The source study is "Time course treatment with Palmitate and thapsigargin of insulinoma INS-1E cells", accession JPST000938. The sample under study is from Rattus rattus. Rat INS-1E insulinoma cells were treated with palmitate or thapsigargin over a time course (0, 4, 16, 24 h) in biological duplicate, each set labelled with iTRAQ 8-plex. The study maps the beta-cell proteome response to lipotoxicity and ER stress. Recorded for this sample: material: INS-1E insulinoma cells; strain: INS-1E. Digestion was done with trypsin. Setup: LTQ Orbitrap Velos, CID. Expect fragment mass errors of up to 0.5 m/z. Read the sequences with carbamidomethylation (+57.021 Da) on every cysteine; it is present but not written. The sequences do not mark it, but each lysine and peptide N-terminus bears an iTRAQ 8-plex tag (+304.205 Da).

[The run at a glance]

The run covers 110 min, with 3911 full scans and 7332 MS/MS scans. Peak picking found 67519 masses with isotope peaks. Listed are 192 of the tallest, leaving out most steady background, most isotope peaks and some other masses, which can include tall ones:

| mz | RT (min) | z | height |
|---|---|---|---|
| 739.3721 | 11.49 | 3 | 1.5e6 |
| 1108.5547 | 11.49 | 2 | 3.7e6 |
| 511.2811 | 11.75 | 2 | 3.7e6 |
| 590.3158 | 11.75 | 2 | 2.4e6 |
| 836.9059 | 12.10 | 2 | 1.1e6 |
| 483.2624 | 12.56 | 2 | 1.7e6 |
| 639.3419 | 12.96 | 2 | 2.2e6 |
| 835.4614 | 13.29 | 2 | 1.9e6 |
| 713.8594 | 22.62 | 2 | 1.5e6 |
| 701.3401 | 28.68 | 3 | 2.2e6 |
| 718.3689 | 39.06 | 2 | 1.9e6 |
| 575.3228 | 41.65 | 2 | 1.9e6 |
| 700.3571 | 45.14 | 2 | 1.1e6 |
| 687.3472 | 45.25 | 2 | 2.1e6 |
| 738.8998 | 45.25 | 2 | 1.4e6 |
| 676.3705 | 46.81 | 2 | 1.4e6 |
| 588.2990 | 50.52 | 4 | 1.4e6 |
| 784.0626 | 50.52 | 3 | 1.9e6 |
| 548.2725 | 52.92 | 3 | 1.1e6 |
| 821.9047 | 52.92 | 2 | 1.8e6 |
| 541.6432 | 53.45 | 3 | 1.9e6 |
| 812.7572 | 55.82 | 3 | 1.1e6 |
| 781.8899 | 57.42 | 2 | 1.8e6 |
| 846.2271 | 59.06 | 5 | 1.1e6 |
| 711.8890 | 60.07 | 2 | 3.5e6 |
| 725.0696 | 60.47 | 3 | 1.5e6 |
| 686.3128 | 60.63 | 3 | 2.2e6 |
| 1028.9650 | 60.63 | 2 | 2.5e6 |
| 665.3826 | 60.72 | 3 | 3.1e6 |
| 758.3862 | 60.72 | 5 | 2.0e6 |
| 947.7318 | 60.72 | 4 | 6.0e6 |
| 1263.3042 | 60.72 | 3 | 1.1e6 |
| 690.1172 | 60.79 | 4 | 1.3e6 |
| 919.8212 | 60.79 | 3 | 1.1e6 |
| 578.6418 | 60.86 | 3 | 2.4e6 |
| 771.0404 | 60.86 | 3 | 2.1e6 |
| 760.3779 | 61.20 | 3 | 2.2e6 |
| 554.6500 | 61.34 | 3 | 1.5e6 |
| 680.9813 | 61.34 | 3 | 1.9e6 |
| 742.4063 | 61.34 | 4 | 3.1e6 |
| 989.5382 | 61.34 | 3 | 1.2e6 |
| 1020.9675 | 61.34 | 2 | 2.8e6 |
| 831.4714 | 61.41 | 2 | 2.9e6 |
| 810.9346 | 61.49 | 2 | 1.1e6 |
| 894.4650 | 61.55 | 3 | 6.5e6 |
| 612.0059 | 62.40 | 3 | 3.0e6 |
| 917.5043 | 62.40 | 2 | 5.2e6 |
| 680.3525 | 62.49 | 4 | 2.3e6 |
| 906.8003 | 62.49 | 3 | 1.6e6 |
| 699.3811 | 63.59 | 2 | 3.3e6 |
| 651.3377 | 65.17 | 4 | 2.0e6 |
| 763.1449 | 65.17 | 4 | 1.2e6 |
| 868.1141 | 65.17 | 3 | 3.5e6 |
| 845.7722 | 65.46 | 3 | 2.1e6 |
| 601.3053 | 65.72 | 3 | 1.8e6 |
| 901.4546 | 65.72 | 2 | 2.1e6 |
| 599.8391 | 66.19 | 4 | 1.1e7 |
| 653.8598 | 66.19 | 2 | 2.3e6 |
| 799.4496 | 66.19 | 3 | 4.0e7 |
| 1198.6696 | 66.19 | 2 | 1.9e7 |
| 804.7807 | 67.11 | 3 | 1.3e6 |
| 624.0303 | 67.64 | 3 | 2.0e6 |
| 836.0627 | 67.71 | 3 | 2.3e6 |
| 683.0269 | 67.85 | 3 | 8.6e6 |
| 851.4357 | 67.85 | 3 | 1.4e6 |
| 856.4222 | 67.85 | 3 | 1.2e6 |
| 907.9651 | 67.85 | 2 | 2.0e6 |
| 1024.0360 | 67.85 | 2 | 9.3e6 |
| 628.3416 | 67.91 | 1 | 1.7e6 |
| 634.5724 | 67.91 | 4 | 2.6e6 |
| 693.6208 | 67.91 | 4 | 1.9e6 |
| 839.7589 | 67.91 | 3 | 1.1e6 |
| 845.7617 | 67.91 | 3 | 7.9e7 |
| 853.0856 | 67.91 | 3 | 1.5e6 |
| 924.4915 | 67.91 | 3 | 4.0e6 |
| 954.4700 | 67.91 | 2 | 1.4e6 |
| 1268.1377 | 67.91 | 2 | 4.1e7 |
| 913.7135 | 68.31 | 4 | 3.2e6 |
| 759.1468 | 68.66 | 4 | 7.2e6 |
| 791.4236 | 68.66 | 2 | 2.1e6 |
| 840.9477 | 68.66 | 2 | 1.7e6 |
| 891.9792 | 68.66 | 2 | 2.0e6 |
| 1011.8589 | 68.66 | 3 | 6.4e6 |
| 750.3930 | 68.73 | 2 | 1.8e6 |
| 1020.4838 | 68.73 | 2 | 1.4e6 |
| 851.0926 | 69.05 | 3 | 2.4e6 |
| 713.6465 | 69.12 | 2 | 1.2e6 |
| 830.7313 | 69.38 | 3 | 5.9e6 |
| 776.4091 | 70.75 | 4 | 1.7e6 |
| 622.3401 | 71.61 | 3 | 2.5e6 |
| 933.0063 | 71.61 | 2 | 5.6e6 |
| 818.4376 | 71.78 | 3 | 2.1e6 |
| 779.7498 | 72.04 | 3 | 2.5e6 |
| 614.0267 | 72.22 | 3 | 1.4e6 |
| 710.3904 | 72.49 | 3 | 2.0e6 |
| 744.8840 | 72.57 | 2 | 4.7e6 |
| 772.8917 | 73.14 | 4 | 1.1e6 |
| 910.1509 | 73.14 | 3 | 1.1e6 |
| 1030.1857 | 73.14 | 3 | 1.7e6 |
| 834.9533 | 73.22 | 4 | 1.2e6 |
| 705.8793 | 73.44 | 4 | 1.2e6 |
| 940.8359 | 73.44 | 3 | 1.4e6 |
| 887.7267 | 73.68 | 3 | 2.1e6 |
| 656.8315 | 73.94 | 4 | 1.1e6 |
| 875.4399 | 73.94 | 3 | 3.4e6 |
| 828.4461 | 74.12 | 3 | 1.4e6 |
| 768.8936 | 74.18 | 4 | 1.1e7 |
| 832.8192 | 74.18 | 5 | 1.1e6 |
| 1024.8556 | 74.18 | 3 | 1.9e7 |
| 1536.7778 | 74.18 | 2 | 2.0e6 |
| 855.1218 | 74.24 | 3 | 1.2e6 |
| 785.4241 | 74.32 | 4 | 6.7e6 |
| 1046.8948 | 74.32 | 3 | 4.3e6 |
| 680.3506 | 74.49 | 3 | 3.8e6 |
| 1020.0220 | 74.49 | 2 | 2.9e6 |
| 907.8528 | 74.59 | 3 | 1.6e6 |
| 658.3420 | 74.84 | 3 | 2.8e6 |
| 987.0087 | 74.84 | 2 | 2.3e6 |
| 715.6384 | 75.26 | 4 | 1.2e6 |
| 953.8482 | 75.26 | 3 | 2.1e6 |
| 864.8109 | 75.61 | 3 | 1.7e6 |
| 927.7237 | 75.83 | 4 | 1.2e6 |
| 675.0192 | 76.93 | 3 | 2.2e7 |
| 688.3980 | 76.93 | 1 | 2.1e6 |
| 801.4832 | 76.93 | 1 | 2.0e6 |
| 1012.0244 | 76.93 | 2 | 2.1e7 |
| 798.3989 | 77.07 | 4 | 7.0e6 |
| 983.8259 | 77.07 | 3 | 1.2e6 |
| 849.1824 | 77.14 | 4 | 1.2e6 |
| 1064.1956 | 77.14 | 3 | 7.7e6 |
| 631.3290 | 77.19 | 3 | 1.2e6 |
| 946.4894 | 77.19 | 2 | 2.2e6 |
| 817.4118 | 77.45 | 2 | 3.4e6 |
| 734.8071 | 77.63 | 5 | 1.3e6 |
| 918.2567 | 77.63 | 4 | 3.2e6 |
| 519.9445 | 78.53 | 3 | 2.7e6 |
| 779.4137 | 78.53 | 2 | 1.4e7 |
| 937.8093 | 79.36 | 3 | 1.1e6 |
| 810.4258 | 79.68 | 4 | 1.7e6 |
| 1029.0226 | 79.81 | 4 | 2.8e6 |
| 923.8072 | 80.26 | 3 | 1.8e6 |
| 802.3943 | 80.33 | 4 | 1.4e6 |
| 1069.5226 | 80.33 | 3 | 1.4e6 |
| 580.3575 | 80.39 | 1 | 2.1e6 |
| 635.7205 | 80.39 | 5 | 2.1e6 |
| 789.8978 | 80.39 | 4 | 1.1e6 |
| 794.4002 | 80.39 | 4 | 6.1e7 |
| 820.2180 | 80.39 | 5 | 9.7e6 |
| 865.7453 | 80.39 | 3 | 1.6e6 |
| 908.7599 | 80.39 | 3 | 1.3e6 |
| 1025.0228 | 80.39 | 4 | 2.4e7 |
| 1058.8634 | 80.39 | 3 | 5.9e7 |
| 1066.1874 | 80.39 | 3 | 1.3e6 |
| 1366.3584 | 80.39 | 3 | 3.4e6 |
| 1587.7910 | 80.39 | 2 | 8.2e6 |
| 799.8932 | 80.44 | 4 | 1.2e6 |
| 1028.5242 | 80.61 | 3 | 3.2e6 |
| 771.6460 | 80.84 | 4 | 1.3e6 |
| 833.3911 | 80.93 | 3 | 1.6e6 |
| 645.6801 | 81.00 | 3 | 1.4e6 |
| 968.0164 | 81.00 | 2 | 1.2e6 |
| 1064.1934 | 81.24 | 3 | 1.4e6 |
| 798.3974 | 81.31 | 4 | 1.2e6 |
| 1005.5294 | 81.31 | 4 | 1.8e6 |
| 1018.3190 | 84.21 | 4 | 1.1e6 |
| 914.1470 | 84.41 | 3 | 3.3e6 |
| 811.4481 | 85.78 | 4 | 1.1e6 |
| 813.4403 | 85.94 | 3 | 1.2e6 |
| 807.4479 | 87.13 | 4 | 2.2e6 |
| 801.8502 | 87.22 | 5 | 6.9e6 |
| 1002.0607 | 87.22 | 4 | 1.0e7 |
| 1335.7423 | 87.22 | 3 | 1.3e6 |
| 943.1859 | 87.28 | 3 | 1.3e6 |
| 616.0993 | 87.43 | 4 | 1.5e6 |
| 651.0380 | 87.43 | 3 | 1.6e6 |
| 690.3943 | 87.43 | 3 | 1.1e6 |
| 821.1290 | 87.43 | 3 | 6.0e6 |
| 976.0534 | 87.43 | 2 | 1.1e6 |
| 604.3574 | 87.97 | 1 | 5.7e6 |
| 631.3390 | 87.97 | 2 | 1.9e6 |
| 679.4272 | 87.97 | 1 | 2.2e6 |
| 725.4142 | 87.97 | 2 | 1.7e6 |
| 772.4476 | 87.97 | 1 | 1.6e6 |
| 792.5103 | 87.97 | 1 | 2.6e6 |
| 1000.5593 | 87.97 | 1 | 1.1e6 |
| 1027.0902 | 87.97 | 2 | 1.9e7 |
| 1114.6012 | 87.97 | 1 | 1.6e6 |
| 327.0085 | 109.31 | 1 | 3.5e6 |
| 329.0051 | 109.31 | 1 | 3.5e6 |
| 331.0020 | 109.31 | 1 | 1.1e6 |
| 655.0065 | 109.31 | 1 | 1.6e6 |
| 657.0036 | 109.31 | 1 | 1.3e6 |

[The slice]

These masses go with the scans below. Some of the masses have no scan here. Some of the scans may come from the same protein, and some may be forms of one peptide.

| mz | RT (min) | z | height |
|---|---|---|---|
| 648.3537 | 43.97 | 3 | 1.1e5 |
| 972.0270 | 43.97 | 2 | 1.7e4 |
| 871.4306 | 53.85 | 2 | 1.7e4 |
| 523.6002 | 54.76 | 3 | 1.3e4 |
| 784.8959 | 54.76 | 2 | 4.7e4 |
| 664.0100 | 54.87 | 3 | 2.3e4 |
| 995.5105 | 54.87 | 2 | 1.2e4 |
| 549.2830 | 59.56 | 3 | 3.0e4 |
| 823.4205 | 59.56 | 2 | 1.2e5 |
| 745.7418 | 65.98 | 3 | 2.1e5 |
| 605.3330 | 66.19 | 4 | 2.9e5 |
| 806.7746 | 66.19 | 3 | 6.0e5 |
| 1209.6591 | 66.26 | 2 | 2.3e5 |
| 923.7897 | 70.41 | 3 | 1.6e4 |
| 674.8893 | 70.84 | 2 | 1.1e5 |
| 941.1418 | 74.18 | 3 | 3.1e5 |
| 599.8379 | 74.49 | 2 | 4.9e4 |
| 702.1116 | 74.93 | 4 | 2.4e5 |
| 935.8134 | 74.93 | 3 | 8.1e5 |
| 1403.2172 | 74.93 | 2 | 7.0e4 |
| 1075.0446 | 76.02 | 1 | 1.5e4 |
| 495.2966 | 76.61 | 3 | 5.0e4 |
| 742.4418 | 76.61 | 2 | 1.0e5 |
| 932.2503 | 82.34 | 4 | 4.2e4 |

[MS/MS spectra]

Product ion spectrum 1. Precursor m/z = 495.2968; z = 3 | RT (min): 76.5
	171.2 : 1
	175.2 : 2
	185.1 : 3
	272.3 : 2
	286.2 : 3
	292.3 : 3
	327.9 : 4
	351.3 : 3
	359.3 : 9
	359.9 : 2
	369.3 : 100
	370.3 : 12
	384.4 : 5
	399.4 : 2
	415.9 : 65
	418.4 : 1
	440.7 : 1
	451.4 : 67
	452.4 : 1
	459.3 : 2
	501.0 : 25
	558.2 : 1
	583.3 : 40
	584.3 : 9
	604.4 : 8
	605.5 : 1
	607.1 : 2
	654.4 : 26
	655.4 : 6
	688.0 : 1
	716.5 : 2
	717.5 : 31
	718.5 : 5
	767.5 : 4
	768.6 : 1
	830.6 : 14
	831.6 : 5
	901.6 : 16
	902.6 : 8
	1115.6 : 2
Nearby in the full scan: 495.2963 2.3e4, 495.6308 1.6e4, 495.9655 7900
Candidate sequences:
1. IDALLAVDPPR, 99%
From: Motor neuron and pancreas homeobox 1 (Mnx1, M0R6D8, Rattus norvegicus)
Matched peaks:
* 175.2 = y1+ +R
* 369.3 = y3+ +PP
* 185.1 = y3++
* 583.3 = y5+ +VD
* 292.3 = y5++
* 654.4 = y6+ +A
* 327.9 = y6++
* 767.5 = y7+ +L
* 384.4 = y7++
* 418.4 = b1+ +I
* 604.4 = b3+ +DA
* 717.5 = b4+ +L
* 359.3 = b4++
* 830.6 = b5+ +L
* 415.9 = b5++
* 901.6 = b6+ +A
* 451.4 = b6++
* 501.0 = b7++ +V
* 607.1 = b9++ +DP
* 351.3 = y3-H2O+
* 370.3 = y3+ 13C
* 584.3 = y5+ 13C
* 605.5 = b3+ 13C
* 718.5 = b4+ 13C
* 768.6 = y7+ 13C
* 831.6 = b5+ 13C
* 902.6 = b6+ 13C

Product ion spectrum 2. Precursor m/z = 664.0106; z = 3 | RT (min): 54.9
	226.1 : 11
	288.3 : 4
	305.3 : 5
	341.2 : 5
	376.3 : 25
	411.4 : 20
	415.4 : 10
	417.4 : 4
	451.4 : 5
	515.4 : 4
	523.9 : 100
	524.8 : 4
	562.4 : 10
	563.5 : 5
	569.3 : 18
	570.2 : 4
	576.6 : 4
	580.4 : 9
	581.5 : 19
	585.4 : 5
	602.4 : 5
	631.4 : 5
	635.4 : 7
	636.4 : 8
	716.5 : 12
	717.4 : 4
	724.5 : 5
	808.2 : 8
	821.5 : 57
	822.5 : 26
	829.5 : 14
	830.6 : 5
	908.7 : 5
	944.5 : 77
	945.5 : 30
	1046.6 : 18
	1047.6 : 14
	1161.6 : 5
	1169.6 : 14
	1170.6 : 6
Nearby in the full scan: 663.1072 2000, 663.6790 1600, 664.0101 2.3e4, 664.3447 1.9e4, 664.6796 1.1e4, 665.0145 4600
Candidate sequences:
1. APENIDPQPGSYEIR, 99%
From: Heme-binding protein 2 (Hebp2, A6JPA3, Rattus norvegicus)
Matched peaks:
* 288.3 = y2+ +IR
* 417.4 = y3+ +E
* 580.4 = y4+ +Y
* 724.5 = y6+ +GS
* 821.5 = y7+ +P
* 411.4 = y7++
* 1046.6 = y9+ +PQ
* 523.9 = y9++
* 1161.6 = y10+ +D
* 581.5 = y10++
* 808.2 = y14++
* 376.3 = b1+ +A
* 602.4 = b3+ +PE
* 716.5 = b4+ +N
* 829.5 = b5+ +I
* 415.4 = b5++
* 944.5 = b6+ +D
* 1169.6 = b8+ +PQ
* 908.7 = b14++
* 562.4 = y4-H2O+
* 576.6 = b8-H2O++
* 717.4 = b4+ 13C
* 822.5 = y7+ 13C
* 830.6 = b5+ 13C
* 945.5 = b6+ 13C
* 1047.6 = y9+ 13C
* 1170.6 = b8+ 13C

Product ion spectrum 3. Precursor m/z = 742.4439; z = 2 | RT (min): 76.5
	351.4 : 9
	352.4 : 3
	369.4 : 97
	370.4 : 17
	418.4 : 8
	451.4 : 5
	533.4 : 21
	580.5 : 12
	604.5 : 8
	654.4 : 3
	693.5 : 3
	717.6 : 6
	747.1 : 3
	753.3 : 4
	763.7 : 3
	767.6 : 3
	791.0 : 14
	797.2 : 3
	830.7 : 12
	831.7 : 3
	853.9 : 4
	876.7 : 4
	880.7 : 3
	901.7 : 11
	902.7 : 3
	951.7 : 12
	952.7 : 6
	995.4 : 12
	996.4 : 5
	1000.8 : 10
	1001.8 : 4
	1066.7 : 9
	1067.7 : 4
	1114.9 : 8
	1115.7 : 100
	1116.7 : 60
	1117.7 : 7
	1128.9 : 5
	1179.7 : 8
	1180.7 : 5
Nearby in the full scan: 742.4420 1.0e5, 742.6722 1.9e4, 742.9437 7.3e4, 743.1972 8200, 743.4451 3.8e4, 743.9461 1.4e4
Same neutral mass as scan 1, at another charge and at about the same time. Shared peaks include that scan's b1+, b3+, b4+, b5+, b6+, y3+, y6+ and y7+.
Candidate sequences:
1. IDALLAVDPPR, 99%
From: Motor neuron and pancreas homeobox 1 (Mnx1, M0R6D8, Rattus norvegicus)
Matched peaks:
* 369.4 = y3+ +PPR
* 654.4 = y6+ +AVD
* 767.6 = y7+ +L
* 880.7 = y8+ +L
* 951.7 = y9+ +A
* 1066.7 = y10+ +D
* 418.4 = b1+ +I
* 533.4 = b2+ +D
* 604.5 = b3+ +A
* 717.6 = b4+ +L
* 830.7 = b5+ +L
* 901.7 = b6+ +A
* 1000.8 = b7+ +V
* 1115.7 = b8+ +D
* 351.4 = y3-H2O+
* 370.4 = y3+ 13C
* 831.7 = b5+ 13C
* 902.7 = b6+ 13C
* 952.7 = y9+ 13C
* 1001.8 = b7+ 13C
* 1067.7 = y10+ 13C
* 1116.7 = b8+ 13C

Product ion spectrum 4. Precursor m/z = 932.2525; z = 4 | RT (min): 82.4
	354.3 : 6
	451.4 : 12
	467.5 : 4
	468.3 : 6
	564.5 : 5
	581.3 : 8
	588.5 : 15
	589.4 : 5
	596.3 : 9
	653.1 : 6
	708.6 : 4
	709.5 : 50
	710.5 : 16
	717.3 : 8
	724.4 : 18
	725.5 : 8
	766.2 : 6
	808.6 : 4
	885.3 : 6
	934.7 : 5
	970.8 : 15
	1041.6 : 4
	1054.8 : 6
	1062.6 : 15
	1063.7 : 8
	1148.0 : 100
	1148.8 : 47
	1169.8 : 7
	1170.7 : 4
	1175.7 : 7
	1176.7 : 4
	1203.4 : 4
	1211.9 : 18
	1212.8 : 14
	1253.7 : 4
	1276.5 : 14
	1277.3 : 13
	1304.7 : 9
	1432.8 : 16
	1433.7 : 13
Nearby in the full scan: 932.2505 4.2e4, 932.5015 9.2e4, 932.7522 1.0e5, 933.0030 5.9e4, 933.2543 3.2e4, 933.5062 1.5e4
Candidate sequences:
1. YLQPGAQLEQPGSISEEDLIQASFQQLK, 90%
From: Telomerase protein component 1 (Tep1, O08653, Rattus norvegicus)
Matched peaks:
* 451.4 = y1+ +K
* 564.5 = y2+ +L
* 1054.8 = y6+
* 1253.7 = y8+ +QA
* 970.8 = y14++
* 1148.0 = y18++
* 1211.9 = y19++ +Q
* 1276.5 = y20++ +E
* 468.3 = b1+ +Y
* 581.3 = b2+ +L
* 709.5 = b3+ +Q
* 934.7 = b6+ +PGA
* 1062.6 = b7+ +Q
* 1175.7 = b8+ +L
* 588.5 = b8++
* 1304.7 = b9+ +E
* 1432.8 = b10+ +Q
* 710.5 = b3+ 13C
* 1063.7 = b7+ 13C
* 1176.7 = b8+ 13C
* 1433.7 = b10+ 13C

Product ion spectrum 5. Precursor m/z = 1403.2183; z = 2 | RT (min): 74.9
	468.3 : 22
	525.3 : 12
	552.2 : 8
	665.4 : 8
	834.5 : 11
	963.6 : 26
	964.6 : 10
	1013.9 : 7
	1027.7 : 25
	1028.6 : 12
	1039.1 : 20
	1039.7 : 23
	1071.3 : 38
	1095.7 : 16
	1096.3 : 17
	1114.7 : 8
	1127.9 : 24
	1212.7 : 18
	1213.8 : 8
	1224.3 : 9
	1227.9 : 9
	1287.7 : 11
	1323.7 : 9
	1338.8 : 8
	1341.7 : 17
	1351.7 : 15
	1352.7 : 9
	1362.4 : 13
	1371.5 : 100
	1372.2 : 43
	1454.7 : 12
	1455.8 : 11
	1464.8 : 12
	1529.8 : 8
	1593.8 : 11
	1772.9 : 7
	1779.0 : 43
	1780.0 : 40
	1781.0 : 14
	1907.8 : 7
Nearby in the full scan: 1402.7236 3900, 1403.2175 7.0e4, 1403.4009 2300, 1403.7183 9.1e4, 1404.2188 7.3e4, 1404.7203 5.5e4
Candidate sequences:
1. YGPM(ox)EEPQVIEKDLPCYL, 99%
From: Phospholipid hydroperoxide glutathione peroxidase (Gpx4, P36970, Rattus norvegicus)
Matched peaks:
* 552.2 = y4+
* 665.4 = y5+ +L
* 1212.7 = y7+ +KD
* 1341.7 = y8+ +E
* 1454.7 = y9+ +I
* 1779.0 = y12+ +PQV
* 468.3 = b1+ +Y
* 525.3 = b2+ +G
* 1027.7 = b6+
* 1351.7 = b9+ +PQV
* 1464.8 = b10+ +I
* 1593.8 = b11+ +E
* 1013.9 = b12++ +K
* 1071.3 = b13++ +D
* 1127.9 = b14++ +L
* 1323.7 = y8-H2O+ or a9+
* 1028.6 = b6+ 13C
* 1213.8 = y7+ 13C
* 1352.7 = b9+ 13C
* 1455.8 = y9+ 13C
* 1780.0 = y12+ 13C

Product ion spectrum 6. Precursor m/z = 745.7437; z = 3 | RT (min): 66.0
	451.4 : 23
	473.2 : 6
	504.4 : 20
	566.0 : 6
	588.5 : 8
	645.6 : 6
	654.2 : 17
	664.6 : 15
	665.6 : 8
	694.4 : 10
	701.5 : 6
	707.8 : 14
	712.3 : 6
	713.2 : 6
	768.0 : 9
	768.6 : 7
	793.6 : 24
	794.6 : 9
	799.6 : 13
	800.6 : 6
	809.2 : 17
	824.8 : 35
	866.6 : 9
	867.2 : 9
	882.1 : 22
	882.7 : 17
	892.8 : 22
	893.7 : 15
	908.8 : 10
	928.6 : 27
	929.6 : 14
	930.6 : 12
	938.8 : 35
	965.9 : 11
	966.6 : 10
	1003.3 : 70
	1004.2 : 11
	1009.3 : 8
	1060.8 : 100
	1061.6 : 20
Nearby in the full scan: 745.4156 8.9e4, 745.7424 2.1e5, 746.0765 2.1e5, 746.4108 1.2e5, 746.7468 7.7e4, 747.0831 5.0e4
Candidate sequences:
1. GAAPPKQEFLDIEDP, 99%
From: Metalloproteinase inhibitor 2 (Timp2, P30121, Rattus norvegicus)
Matched peaks:
* 473.2 = y4+
* 588.5 = y5+ +D
* 701.5 = y6+ +L
* 866.6 = y12++
* 504.4 = b3+ +GAA
* 566.0 = b6++ +PPK
* 694.4 = b8++ +QE
* 768.0 = b9++ +F
* 824.8 = b10++ +L
* 882.1 = b11++ +D
* 938.8 = b12++ +I
* 1003.3 = b13++ +E
* 1060.8 = b14++ +D

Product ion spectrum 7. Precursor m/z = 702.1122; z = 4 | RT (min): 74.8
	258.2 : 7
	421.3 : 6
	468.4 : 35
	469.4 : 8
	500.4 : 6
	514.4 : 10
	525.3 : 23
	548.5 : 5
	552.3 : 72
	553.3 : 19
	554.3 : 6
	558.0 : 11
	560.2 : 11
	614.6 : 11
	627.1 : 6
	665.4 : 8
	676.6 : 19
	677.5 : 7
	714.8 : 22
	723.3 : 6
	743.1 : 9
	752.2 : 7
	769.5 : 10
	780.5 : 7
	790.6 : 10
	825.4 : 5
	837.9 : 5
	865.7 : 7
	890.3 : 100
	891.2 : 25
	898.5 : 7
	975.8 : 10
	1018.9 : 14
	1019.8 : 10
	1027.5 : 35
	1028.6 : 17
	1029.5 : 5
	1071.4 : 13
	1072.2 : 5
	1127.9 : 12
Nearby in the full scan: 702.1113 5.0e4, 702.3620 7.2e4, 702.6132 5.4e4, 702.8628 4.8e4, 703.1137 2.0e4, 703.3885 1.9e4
Same neutral mass as scan 5, in a different charge state and at about the same time. Recurring here: that scan's b1+, b2+, b6+, b13++, b14++, y4+ and y5+.
Candidate sequences:
1. YGPM(ox)EEPQVIEKDLPCYL, 90%
From: Phospholipid hydroperoxide glutathione peroxidase (Gpx4, P36970, Rattus norvegicus)
Matched peaks:
* 552.3 = y4+
* 665.4 = y5+ +L
* 780.5 = y6+ +D
* 890.3 = y12++
* 1018.9 = y14++ +EE
* 468.4 = b1+ +Y
* 525.3 = b2+ +G
* 769.5 = b4+ +PM(ox)
* 898.5 = b5+ +E
* 1027.5 = b6+ +E
* 514.4 = b6++
* 676.6 = b9++ +PQV
* 1071.4 = b13++
* 1127.9 = b14++ +L
* 469.4 = b1+ 13C
* 553.3 = y4+ 13C
* 1028.6 = b6+ 13C

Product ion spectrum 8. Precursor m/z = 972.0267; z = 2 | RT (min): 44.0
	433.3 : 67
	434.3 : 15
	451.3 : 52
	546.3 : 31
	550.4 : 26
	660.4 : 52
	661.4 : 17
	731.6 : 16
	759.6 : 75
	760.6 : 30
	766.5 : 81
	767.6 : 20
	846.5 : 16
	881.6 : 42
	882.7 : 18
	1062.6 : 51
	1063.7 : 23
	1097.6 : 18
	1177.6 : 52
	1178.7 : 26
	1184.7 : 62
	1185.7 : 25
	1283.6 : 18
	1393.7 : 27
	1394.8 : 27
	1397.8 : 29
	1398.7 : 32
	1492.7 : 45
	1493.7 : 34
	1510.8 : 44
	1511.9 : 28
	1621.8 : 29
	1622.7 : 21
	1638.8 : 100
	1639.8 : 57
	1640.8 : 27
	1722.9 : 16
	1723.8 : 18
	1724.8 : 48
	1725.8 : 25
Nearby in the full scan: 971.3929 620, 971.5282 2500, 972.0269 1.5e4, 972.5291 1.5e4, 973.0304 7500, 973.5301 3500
Candidate sequences:
1. QINVSTDDSEVK, 99%
From: U4/U6 small nuclear ribonucleoprotein Prp4 (Prpf4, D4A7J8, Rattus norvegicus)
Matched peaks:
* 451.3 = y1+ +K
* 550.4 = y2+ +V
* 766.5 = y4+ +SE
* 881.6 = y5+ +D
* 1097.6 = y7+ +TD
* 1184.7 = y8+ +S
* 1283.6 = y9+ +V
* 1397.8 = y10+ +N
* 1510.8 = y11+ +I
* 433.3 = b1+ +Q
* 546.3 = b2+ +I
* 660.4 = b3+ +N
* 759.6 = b4+ +V
* 846.5 = b5+ +S
* 1062.6 = b7+ +TD
* 1177.6 = b8+ +D
* 1393.7 = b10+ +SE
* 1492.7 = b11+ +V
* 731.6 = a4+
* 661.4 = b3+ 13C
* 760.6 = b4+ 13C
* 767.6 = y4+ 13C
* 882.7 = y5+ 13C
* 1063.7 = b7+ 13C
* 1178.7 = b8+ 13C
* 1185.7 = y8+ 13C
* 1394.8 = b10+ 13C
* 1493.7 = b11+ 13C
* 1511.9 = y11+ 13C

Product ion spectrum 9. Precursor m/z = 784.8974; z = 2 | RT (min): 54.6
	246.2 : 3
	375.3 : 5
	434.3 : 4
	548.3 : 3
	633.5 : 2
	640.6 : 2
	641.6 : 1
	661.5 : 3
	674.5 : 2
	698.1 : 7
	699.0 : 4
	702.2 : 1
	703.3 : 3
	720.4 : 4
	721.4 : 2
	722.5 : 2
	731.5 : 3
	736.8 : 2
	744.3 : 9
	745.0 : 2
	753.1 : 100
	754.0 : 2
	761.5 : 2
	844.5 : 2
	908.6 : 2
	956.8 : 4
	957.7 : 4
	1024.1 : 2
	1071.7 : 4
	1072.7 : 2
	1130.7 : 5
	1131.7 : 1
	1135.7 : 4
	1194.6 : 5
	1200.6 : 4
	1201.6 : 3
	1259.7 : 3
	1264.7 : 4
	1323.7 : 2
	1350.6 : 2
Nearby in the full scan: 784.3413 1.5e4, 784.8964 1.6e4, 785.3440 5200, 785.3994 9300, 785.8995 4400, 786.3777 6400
Candidate sequences:
1. ENLM(ox)SALDEAR, 99%
From: Trifunctional purine biosynthetic protein adenosine-3 (Gart, A6JLG8, Rattus norvegicus)
Matched peaks:
* 246.2 = y2+ +AR
* 375.3 = y3+ +E
* 674.5 = y6+ +ALD
* 761.5 = y7+ +S
* 1135.7 = y10+ +NLM(ox)
* 434.3 = b1+ +E
* 548.3 = b2+ +N
* 661.5 = b3+ +L
* 1194.6 = b8+
* 1323.7 = b9+ +E
* 744.3 = y7-NH3+
* 633.5 = a3+

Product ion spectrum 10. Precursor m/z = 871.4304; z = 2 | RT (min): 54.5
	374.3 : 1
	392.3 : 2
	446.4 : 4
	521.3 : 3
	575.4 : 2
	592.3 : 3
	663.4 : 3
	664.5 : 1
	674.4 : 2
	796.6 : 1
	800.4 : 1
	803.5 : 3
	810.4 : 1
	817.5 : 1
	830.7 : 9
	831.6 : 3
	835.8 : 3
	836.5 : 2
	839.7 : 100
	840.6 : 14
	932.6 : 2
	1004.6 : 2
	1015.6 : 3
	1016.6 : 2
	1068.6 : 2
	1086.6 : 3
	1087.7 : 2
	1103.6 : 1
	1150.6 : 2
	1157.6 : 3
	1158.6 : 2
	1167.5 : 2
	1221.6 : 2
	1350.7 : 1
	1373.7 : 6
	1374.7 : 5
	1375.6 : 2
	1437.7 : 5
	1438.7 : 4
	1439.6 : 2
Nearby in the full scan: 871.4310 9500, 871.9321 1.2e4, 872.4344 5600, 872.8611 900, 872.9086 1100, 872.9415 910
Candidate sequences:
1. SEAAM(ox)EEVEATVR, 90%
From: HscB mitochondrial iron-sulfur cluster co-chaperone (Hscb, A0A8I6A2K9, Rattus norvegicus)
Matched peaks:
* 446.4 = y4+
* 674.4 = y6+ +VE
* 803.5 = y7+ +E
* 932.6 = y8+ +E
* 1221.6 = y11+ +AAM(ox)
* 392.3 = b1+ +S
* 521.3 = b2+ +E
* 592.3 = b3+ +A
* 663.4 = b4+ +A
* 1068.6 = b7+ +M(ox)EE
* 664.5 = b4+ 13C

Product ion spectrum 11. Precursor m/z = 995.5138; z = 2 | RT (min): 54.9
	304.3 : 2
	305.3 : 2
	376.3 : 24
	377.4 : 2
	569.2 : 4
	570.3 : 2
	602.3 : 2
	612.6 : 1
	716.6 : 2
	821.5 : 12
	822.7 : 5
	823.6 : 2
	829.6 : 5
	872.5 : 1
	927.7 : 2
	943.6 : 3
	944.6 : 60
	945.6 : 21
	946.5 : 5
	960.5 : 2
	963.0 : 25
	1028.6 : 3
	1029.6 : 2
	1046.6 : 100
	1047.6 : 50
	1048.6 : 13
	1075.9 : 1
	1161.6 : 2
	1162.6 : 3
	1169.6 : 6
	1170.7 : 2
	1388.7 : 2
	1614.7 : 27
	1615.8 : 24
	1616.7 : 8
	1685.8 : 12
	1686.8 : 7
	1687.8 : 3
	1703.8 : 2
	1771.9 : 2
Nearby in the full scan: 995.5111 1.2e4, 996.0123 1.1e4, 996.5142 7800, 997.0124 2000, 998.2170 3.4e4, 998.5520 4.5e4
Same neutral mass as scan 2, at another charge and at about the same time. Recurring here: scan 2's b1+, b3+, b4+, b5+, b6+, b8+, y7+ and y9+.
Candidate sequences:
1. APENIDPQPGSYEIR, 90%
From: Heme-binding protein 2 (Hebp2, A6JPA3, Rattus norvegicus)
Matched peaks:
* 821.5 = y7+
* 1046.6 = y9+ +PQ
* 1614.7 = y14+
* 376.3 = b1+ +A
* 602.3 = b3+ +PE
* 716.6 = b4+ +N
* 829.6 = b5+ +I
* 944.6 = b6+ +D
* 1169.6 = b8+ +PQ
* 1028.6 = y9-H2O+
* 1685.8 = b13-NH3+
* 377.4 = b1+ 13C
* 822.7 = y7+ 13C
* 945.6 = b6+ 13C
* 1047.6 = y9+ 13C
* 1170.7 = b8+ 13C
* 1615.8 = y14+ 13C
* 1686.8 = b13-NH3+ 13C

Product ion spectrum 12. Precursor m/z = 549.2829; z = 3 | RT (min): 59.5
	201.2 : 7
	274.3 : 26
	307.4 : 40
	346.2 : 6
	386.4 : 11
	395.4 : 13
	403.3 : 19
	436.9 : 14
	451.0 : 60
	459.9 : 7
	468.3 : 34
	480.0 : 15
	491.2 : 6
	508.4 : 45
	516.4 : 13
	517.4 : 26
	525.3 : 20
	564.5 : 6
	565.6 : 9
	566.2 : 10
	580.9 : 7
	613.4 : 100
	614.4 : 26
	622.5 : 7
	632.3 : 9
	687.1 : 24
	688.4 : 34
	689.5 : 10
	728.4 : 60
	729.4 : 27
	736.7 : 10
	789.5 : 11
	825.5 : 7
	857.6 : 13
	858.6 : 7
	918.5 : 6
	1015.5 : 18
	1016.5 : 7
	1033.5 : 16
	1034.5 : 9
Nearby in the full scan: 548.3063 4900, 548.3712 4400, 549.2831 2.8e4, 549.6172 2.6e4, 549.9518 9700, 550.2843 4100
Candidate sequences:
1. YGYTEDPLEVR, 99%
From: Zinc finger protein 638 (Zfp638, A0ABK0LYF2, Rattus norvegicus)
Matched peaks:
* 274.3 = y2+ +VR
* 403.3 = y3+ +E
* 516.4 = y4+ +L
* 613.4 = y5+ +P
* 307.4 = y5++
* 728.4 = y6+ +D
* 857.6 = y7+ +E
* 480.0 = y8++ +T
* 468.3 = b1+ +Y
* 525.3 = b2+ +G
* 688.4 = b3+ +Y
* 789.5 = b4+ +T
* 395.4 = b4++
* 918.5 = b5+ +E
* 459.9 = b5++
* 1033.5 = b6+ +D
* 517.4 = b6++
* 566.2 = b7++ +P
* 622.5 = b8++ +L
* 687.1 = b9++ +E
* 736.7 = b10++ +V
* 580.9 = y10-H2O++
* 451.0 = b5-H2O++
* 1015.5 = b6-H2O+
* 508.4 = b6-H2O++
* 614.4 = y5+ 13C
* 689.5 = b3+ 13C
* 729.4 = y6+ 13C
* 858.6 = y7+ 13C
* 1016.5 = b6-H2O+ 13C
* 1034.5 = b6+ 13C

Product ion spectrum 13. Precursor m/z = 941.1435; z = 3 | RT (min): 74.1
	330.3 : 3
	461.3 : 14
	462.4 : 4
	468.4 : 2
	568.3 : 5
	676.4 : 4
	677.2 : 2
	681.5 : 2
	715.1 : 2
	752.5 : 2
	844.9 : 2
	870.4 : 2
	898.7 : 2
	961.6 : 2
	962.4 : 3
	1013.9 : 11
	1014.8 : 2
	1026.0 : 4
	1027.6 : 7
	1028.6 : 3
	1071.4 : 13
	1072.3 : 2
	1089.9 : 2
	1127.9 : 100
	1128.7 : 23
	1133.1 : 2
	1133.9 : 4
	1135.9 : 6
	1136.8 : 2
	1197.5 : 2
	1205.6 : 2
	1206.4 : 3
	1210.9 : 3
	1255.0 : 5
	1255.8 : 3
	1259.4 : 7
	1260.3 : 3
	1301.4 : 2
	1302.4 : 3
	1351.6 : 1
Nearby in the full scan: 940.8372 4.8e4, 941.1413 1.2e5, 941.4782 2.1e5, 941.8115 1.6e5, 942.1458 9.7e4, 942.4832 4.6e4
Candidate sequences:
1. YGPM(ox)EEPQVIEKDLP(ox)CYL, 30%
2. YGP(ox)MEEPQVIEKDLP(ox)CYL, 10%
3. something else, 60%
From: Phospholipid hydroperoxide glutathione peroxidase (Gpx4, P36970, Rattus norvegicus), if the peptide is right
Matched peaks for the leading candidate:
* 568.3 = y4+
* 962.4 = y13++
* 1351.6 = b9+
* 676.4 = b9++
* 1013.9 = b12++ +IEK
* 1071.4 = b13++ +D
* 1127.9 = b14++ +L
* 1255.0 = b16-H2O++
* 870.4 = a5+

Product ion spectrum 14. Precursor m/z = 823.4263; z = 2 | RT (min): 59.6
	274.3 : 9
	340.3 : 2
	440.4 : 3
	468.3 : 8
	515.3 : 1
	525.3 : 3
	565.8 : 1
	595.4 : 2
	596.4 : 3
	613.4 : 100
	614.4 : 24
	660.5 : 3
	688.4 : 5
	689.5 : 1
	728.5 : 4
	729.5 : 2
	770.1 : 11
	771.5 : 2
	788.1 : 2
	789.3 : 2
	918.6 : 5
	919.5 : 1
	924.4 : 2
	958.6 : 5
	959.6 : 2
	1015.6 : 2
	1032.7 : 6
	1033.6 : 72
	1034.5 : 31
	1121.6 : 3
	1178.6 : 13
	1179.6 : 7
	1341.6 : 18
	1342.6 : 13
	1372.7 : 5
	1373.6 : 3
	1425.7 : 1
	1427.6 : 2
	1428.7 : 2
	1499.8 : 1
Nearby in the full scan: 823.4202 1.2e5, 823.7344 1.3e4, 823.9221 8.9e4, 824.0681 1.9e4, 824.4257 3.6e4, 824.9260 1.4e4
Same neutral mass as scan 12, in a different charge state and at about the same time. The peaks in common include scan 12's b2+, b3+, b4+, b5+, b6+, y2+, y5+ and y6+.
Candidate sequences:
1. YGYTEDPLEVR, 90%
From: Zinc finger protein 638 (Zfp638, A0ABK0LYF2, Rattus norvegicus)
Matched peaks:
* 274.3 = y2+ +VR
* 613.4 = y5+ +PLE
* 728.5 = y6+ +D
* 958.6 = y8+ +TE
* 1121.6 = y9+ +Y
* 1178.6 = y10+ +G
* 468.3 = b1+ +Y
* 525.3 = b2+ +G
* 688.4 = b3+ +Y
* 789.3 = b4+ +T
* 918.6 = b5+ +E
* 1033.6 = b6+ +D
* 1372.7 = b9+ +PLE
* 595.4 = y5-H2O+
* 596.4 = y5-NH3+
* 771.5 = b4-H2O+
* 1015.6 = b6-H2O+
* 440.4 = a1+
* 660.5 = a3+
* 614.4 = y5+ 13C
* 689.5 = b3+ 13C
* 729.5 = y6+ 13C
* 919.5 = b5+ 13C
* 959.6 = y8+ 13C
* 1034.5 = b6+ 13C
* 1179.6 = y10+ 13C
* 1373.6 = b9+ 13C

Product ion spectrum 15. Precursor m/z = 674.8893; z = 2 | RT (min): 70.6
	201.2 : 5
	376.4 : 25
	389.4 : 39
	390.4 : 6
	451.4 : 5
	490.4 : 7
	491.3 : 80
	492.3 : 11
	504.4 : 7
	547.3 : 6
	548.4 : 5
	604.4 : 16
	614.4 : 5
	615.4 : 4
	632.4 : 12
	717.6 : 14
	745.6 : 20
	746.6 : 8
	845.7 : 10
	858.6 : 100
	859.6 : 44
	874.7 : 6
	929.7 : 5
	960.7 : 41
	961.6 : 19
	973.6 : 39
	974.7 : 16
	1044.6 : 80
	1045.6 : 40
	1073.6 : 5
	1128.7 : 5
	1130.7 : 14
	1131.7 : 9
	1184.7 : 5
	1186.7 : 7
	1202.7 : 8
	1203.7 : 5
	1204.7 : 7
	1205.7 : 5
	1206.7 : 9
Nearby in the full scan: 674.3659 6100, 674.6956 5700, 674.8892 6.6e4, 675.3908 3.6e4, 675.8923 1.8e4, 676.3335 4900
Candidate sequences:
1. ADLLQDITR, 99%
From: Vimentin-type intermediate filament associated coiled-coil protein (Vmac, A0ABK0L2E1, Rattus norvegicus)
Matched peaks:
* 389.4 = y3+ +ITR
* 504.4 = y4+ +D
* 632.4 = y5+ +Q
* 745.6 = y6+ +L
* 858.6 = y7+ +L
* 973.6 = y8+ +D
* 376.4 = b1+ +A
* 491.3 = b2+ +D
* 604.4 = b3+ +L
* 717.6 = b4+ +L
* 845.7 = b5+ +Q
* 960.7 = b6+ +D
* 1073.6 = b7+ +I
* 614.4 = y5-H2O+
* 390.4 = y3+ 13C
* 492.3 = b2+ 13C
* 746.6 = y6+ 13C
* 859.6 = y7+ 13C
* 961.6 = b6+ 13C
* 974.7 = y8+ 13C

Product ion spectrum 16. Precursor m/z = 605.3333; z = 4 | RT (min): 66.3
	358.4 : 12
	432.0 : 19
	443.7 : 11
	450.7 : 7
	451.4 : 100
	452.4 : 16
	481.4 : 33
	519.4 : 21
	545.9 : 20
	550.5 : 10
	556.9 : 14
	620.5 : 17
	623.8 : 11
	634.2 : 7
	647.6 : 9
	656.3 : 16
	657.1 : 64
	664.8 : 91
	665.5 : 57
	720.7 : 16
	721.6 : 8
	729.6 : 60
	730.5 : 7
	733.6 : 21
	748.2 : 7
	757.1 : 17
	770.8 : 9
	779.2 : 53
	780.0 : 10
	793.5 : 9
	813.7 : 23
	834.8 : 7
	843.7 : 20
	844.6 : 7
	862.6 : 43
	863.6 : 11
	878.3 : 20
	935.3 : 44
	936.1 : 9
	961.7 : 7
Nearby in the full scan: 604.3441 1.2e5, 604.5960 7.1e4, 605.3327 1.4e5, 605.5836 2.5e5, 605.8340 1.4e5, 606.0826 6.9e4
Candidate sequences:
1. TITLEVEPSDTIENVK with a sodium ion in place of a proton (+21.982 Da) (unlocalised), 90%
From: Ubiquitin-ribosomal protein eS31 fusion protein (Rps27a, P62982, Rattus norvegicus) (or a close relative)
Matched peaks:
* 451.4 = y1+ +K
* 550.5 = y2+ +V
* 793.5 = y4+ +EN
* 664.8 = y9++
* 729.6 = y10++ +E
* 779.2 = y11++ +V
* 843.7 = y12++ +E
* 519.4 = b2+ +TI
* 620.5 = b3+ +T
* 733.6 = b4+ +L
* 862.6 = b5+ +E
* 432.0 = b5++
* 961.7 = b6+ +V
* 481.4 = b6++
* 545.9 = b7++ +E
* 757.1 = b11++
* 813.7 = b12++ +I
* 878.3 = b13++ +E
* 935.3 = b14++ +N
* 748.2 = b11-H2O++
* 452.4 = y1+ 13C
* 863.6 = b5+ 13C

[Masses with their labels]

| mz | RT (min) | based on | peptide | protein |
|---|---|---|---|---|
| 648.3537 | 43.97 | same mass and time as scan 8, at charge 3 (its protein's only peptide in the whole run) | QINVSTDDSEVK | Prpf4 (rests on one peptide) |
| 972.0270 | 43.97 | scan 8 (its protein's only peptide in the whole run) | QINVSTDDSEVK | Prpf4 (rests on one peptide) |
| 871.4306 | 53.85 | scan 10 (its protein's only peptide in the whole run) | SEAAM(ox)EEVEATVR | Hscb (rests on one peptide) |
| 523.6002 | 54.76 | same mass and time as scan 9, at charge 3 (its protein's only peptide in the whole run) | ENLM(ox)SALDEAR | Gart (rests on one peptide) |
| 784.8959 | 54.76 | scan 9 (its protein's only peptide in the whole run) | ENLM(ox)SALDEAR | Gart (rests on one peptide) |
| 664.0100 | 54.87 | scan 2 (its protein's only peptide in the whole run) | APENIDPQPGSYEIR | Hebp2 (rests on one peptide) |
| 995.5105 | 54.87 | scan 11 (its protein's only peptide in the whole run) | APENIDPQPGSYEIR | Hebp2 (rests on one peptide) |
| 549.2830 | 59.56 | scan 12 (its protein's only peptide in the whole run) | YGYTEDPLEVR | Zfp638 (rests on one peptide) |
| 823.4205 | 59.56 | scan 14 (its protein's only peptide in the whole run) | YGYTEDPLEVR | Zfp638 (rests on one peptide) |
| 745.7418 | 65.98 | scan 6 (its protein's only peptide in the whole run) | GAAPPKQEFLDIEDP | Timp2 (rests on one peptide) |
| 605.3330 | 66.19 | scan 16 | TITLEVEPSDTIENVK, carrying a sodium ion in place of a proton (+21.982 Da) at an undetermined site | Rps27a (or a close relative) |
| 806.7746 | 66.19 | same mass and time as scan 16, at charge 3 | TITLEVEPSDTIENVK, carrying a sodium ion in place of a proton (+21.982 Da) at an undetermined site | Rps27a (or a close relative) |
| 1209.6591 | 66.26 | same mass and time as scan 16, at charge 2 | TITLEVEPSDTIENVK and a sodium ion in place of a proton (+21.982 Da), position not fixed by the fragments | Rps27a (or a close relative) |
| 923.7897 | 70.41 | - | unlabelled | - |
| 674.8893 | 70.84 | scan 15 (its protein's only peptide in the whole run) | ADLLQDITR | Vmac (rests on one peptide) |
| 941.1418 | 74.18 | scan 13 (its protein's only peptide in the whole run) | YGPM(ox)EEPQVIEKDLP(ox)CYL (only a guess) | Gpx4, if the peptide is right (rests on one peptide) |
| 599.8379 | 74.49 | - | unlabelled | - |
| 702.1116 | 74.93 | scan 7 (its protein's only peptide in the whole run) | YGPM(ox)EEPQVIEKDLPCYL | Gpx4 (rests on one peptide) |
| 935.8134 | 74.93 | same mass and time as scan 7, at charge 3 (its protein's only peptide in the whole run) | YGPM(ox)EEPQVIEKDLPCYL | Gpx4 (rests on one peptide) |
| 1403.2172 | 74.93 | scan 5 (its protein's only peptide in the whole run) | YGPM(ox)EEPQVIEKDLPCYL | Gpx4 (rests on one peptide) |
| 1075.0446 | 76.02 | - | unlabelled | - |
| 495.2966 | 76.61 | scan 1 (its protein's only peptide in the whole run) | IDALLAVDPPR | Mnx1 (rests on one peptide) |
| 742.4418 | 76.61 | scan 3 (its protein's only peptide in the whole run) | IDALLAVDPPR | Mnx1 (rests on one peptide) |
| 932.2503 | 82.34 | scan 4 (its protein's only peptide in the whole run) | YLQPGAQLEQPGSISEEDLIQASFQQLK | Tep1 (rests on one peptide) |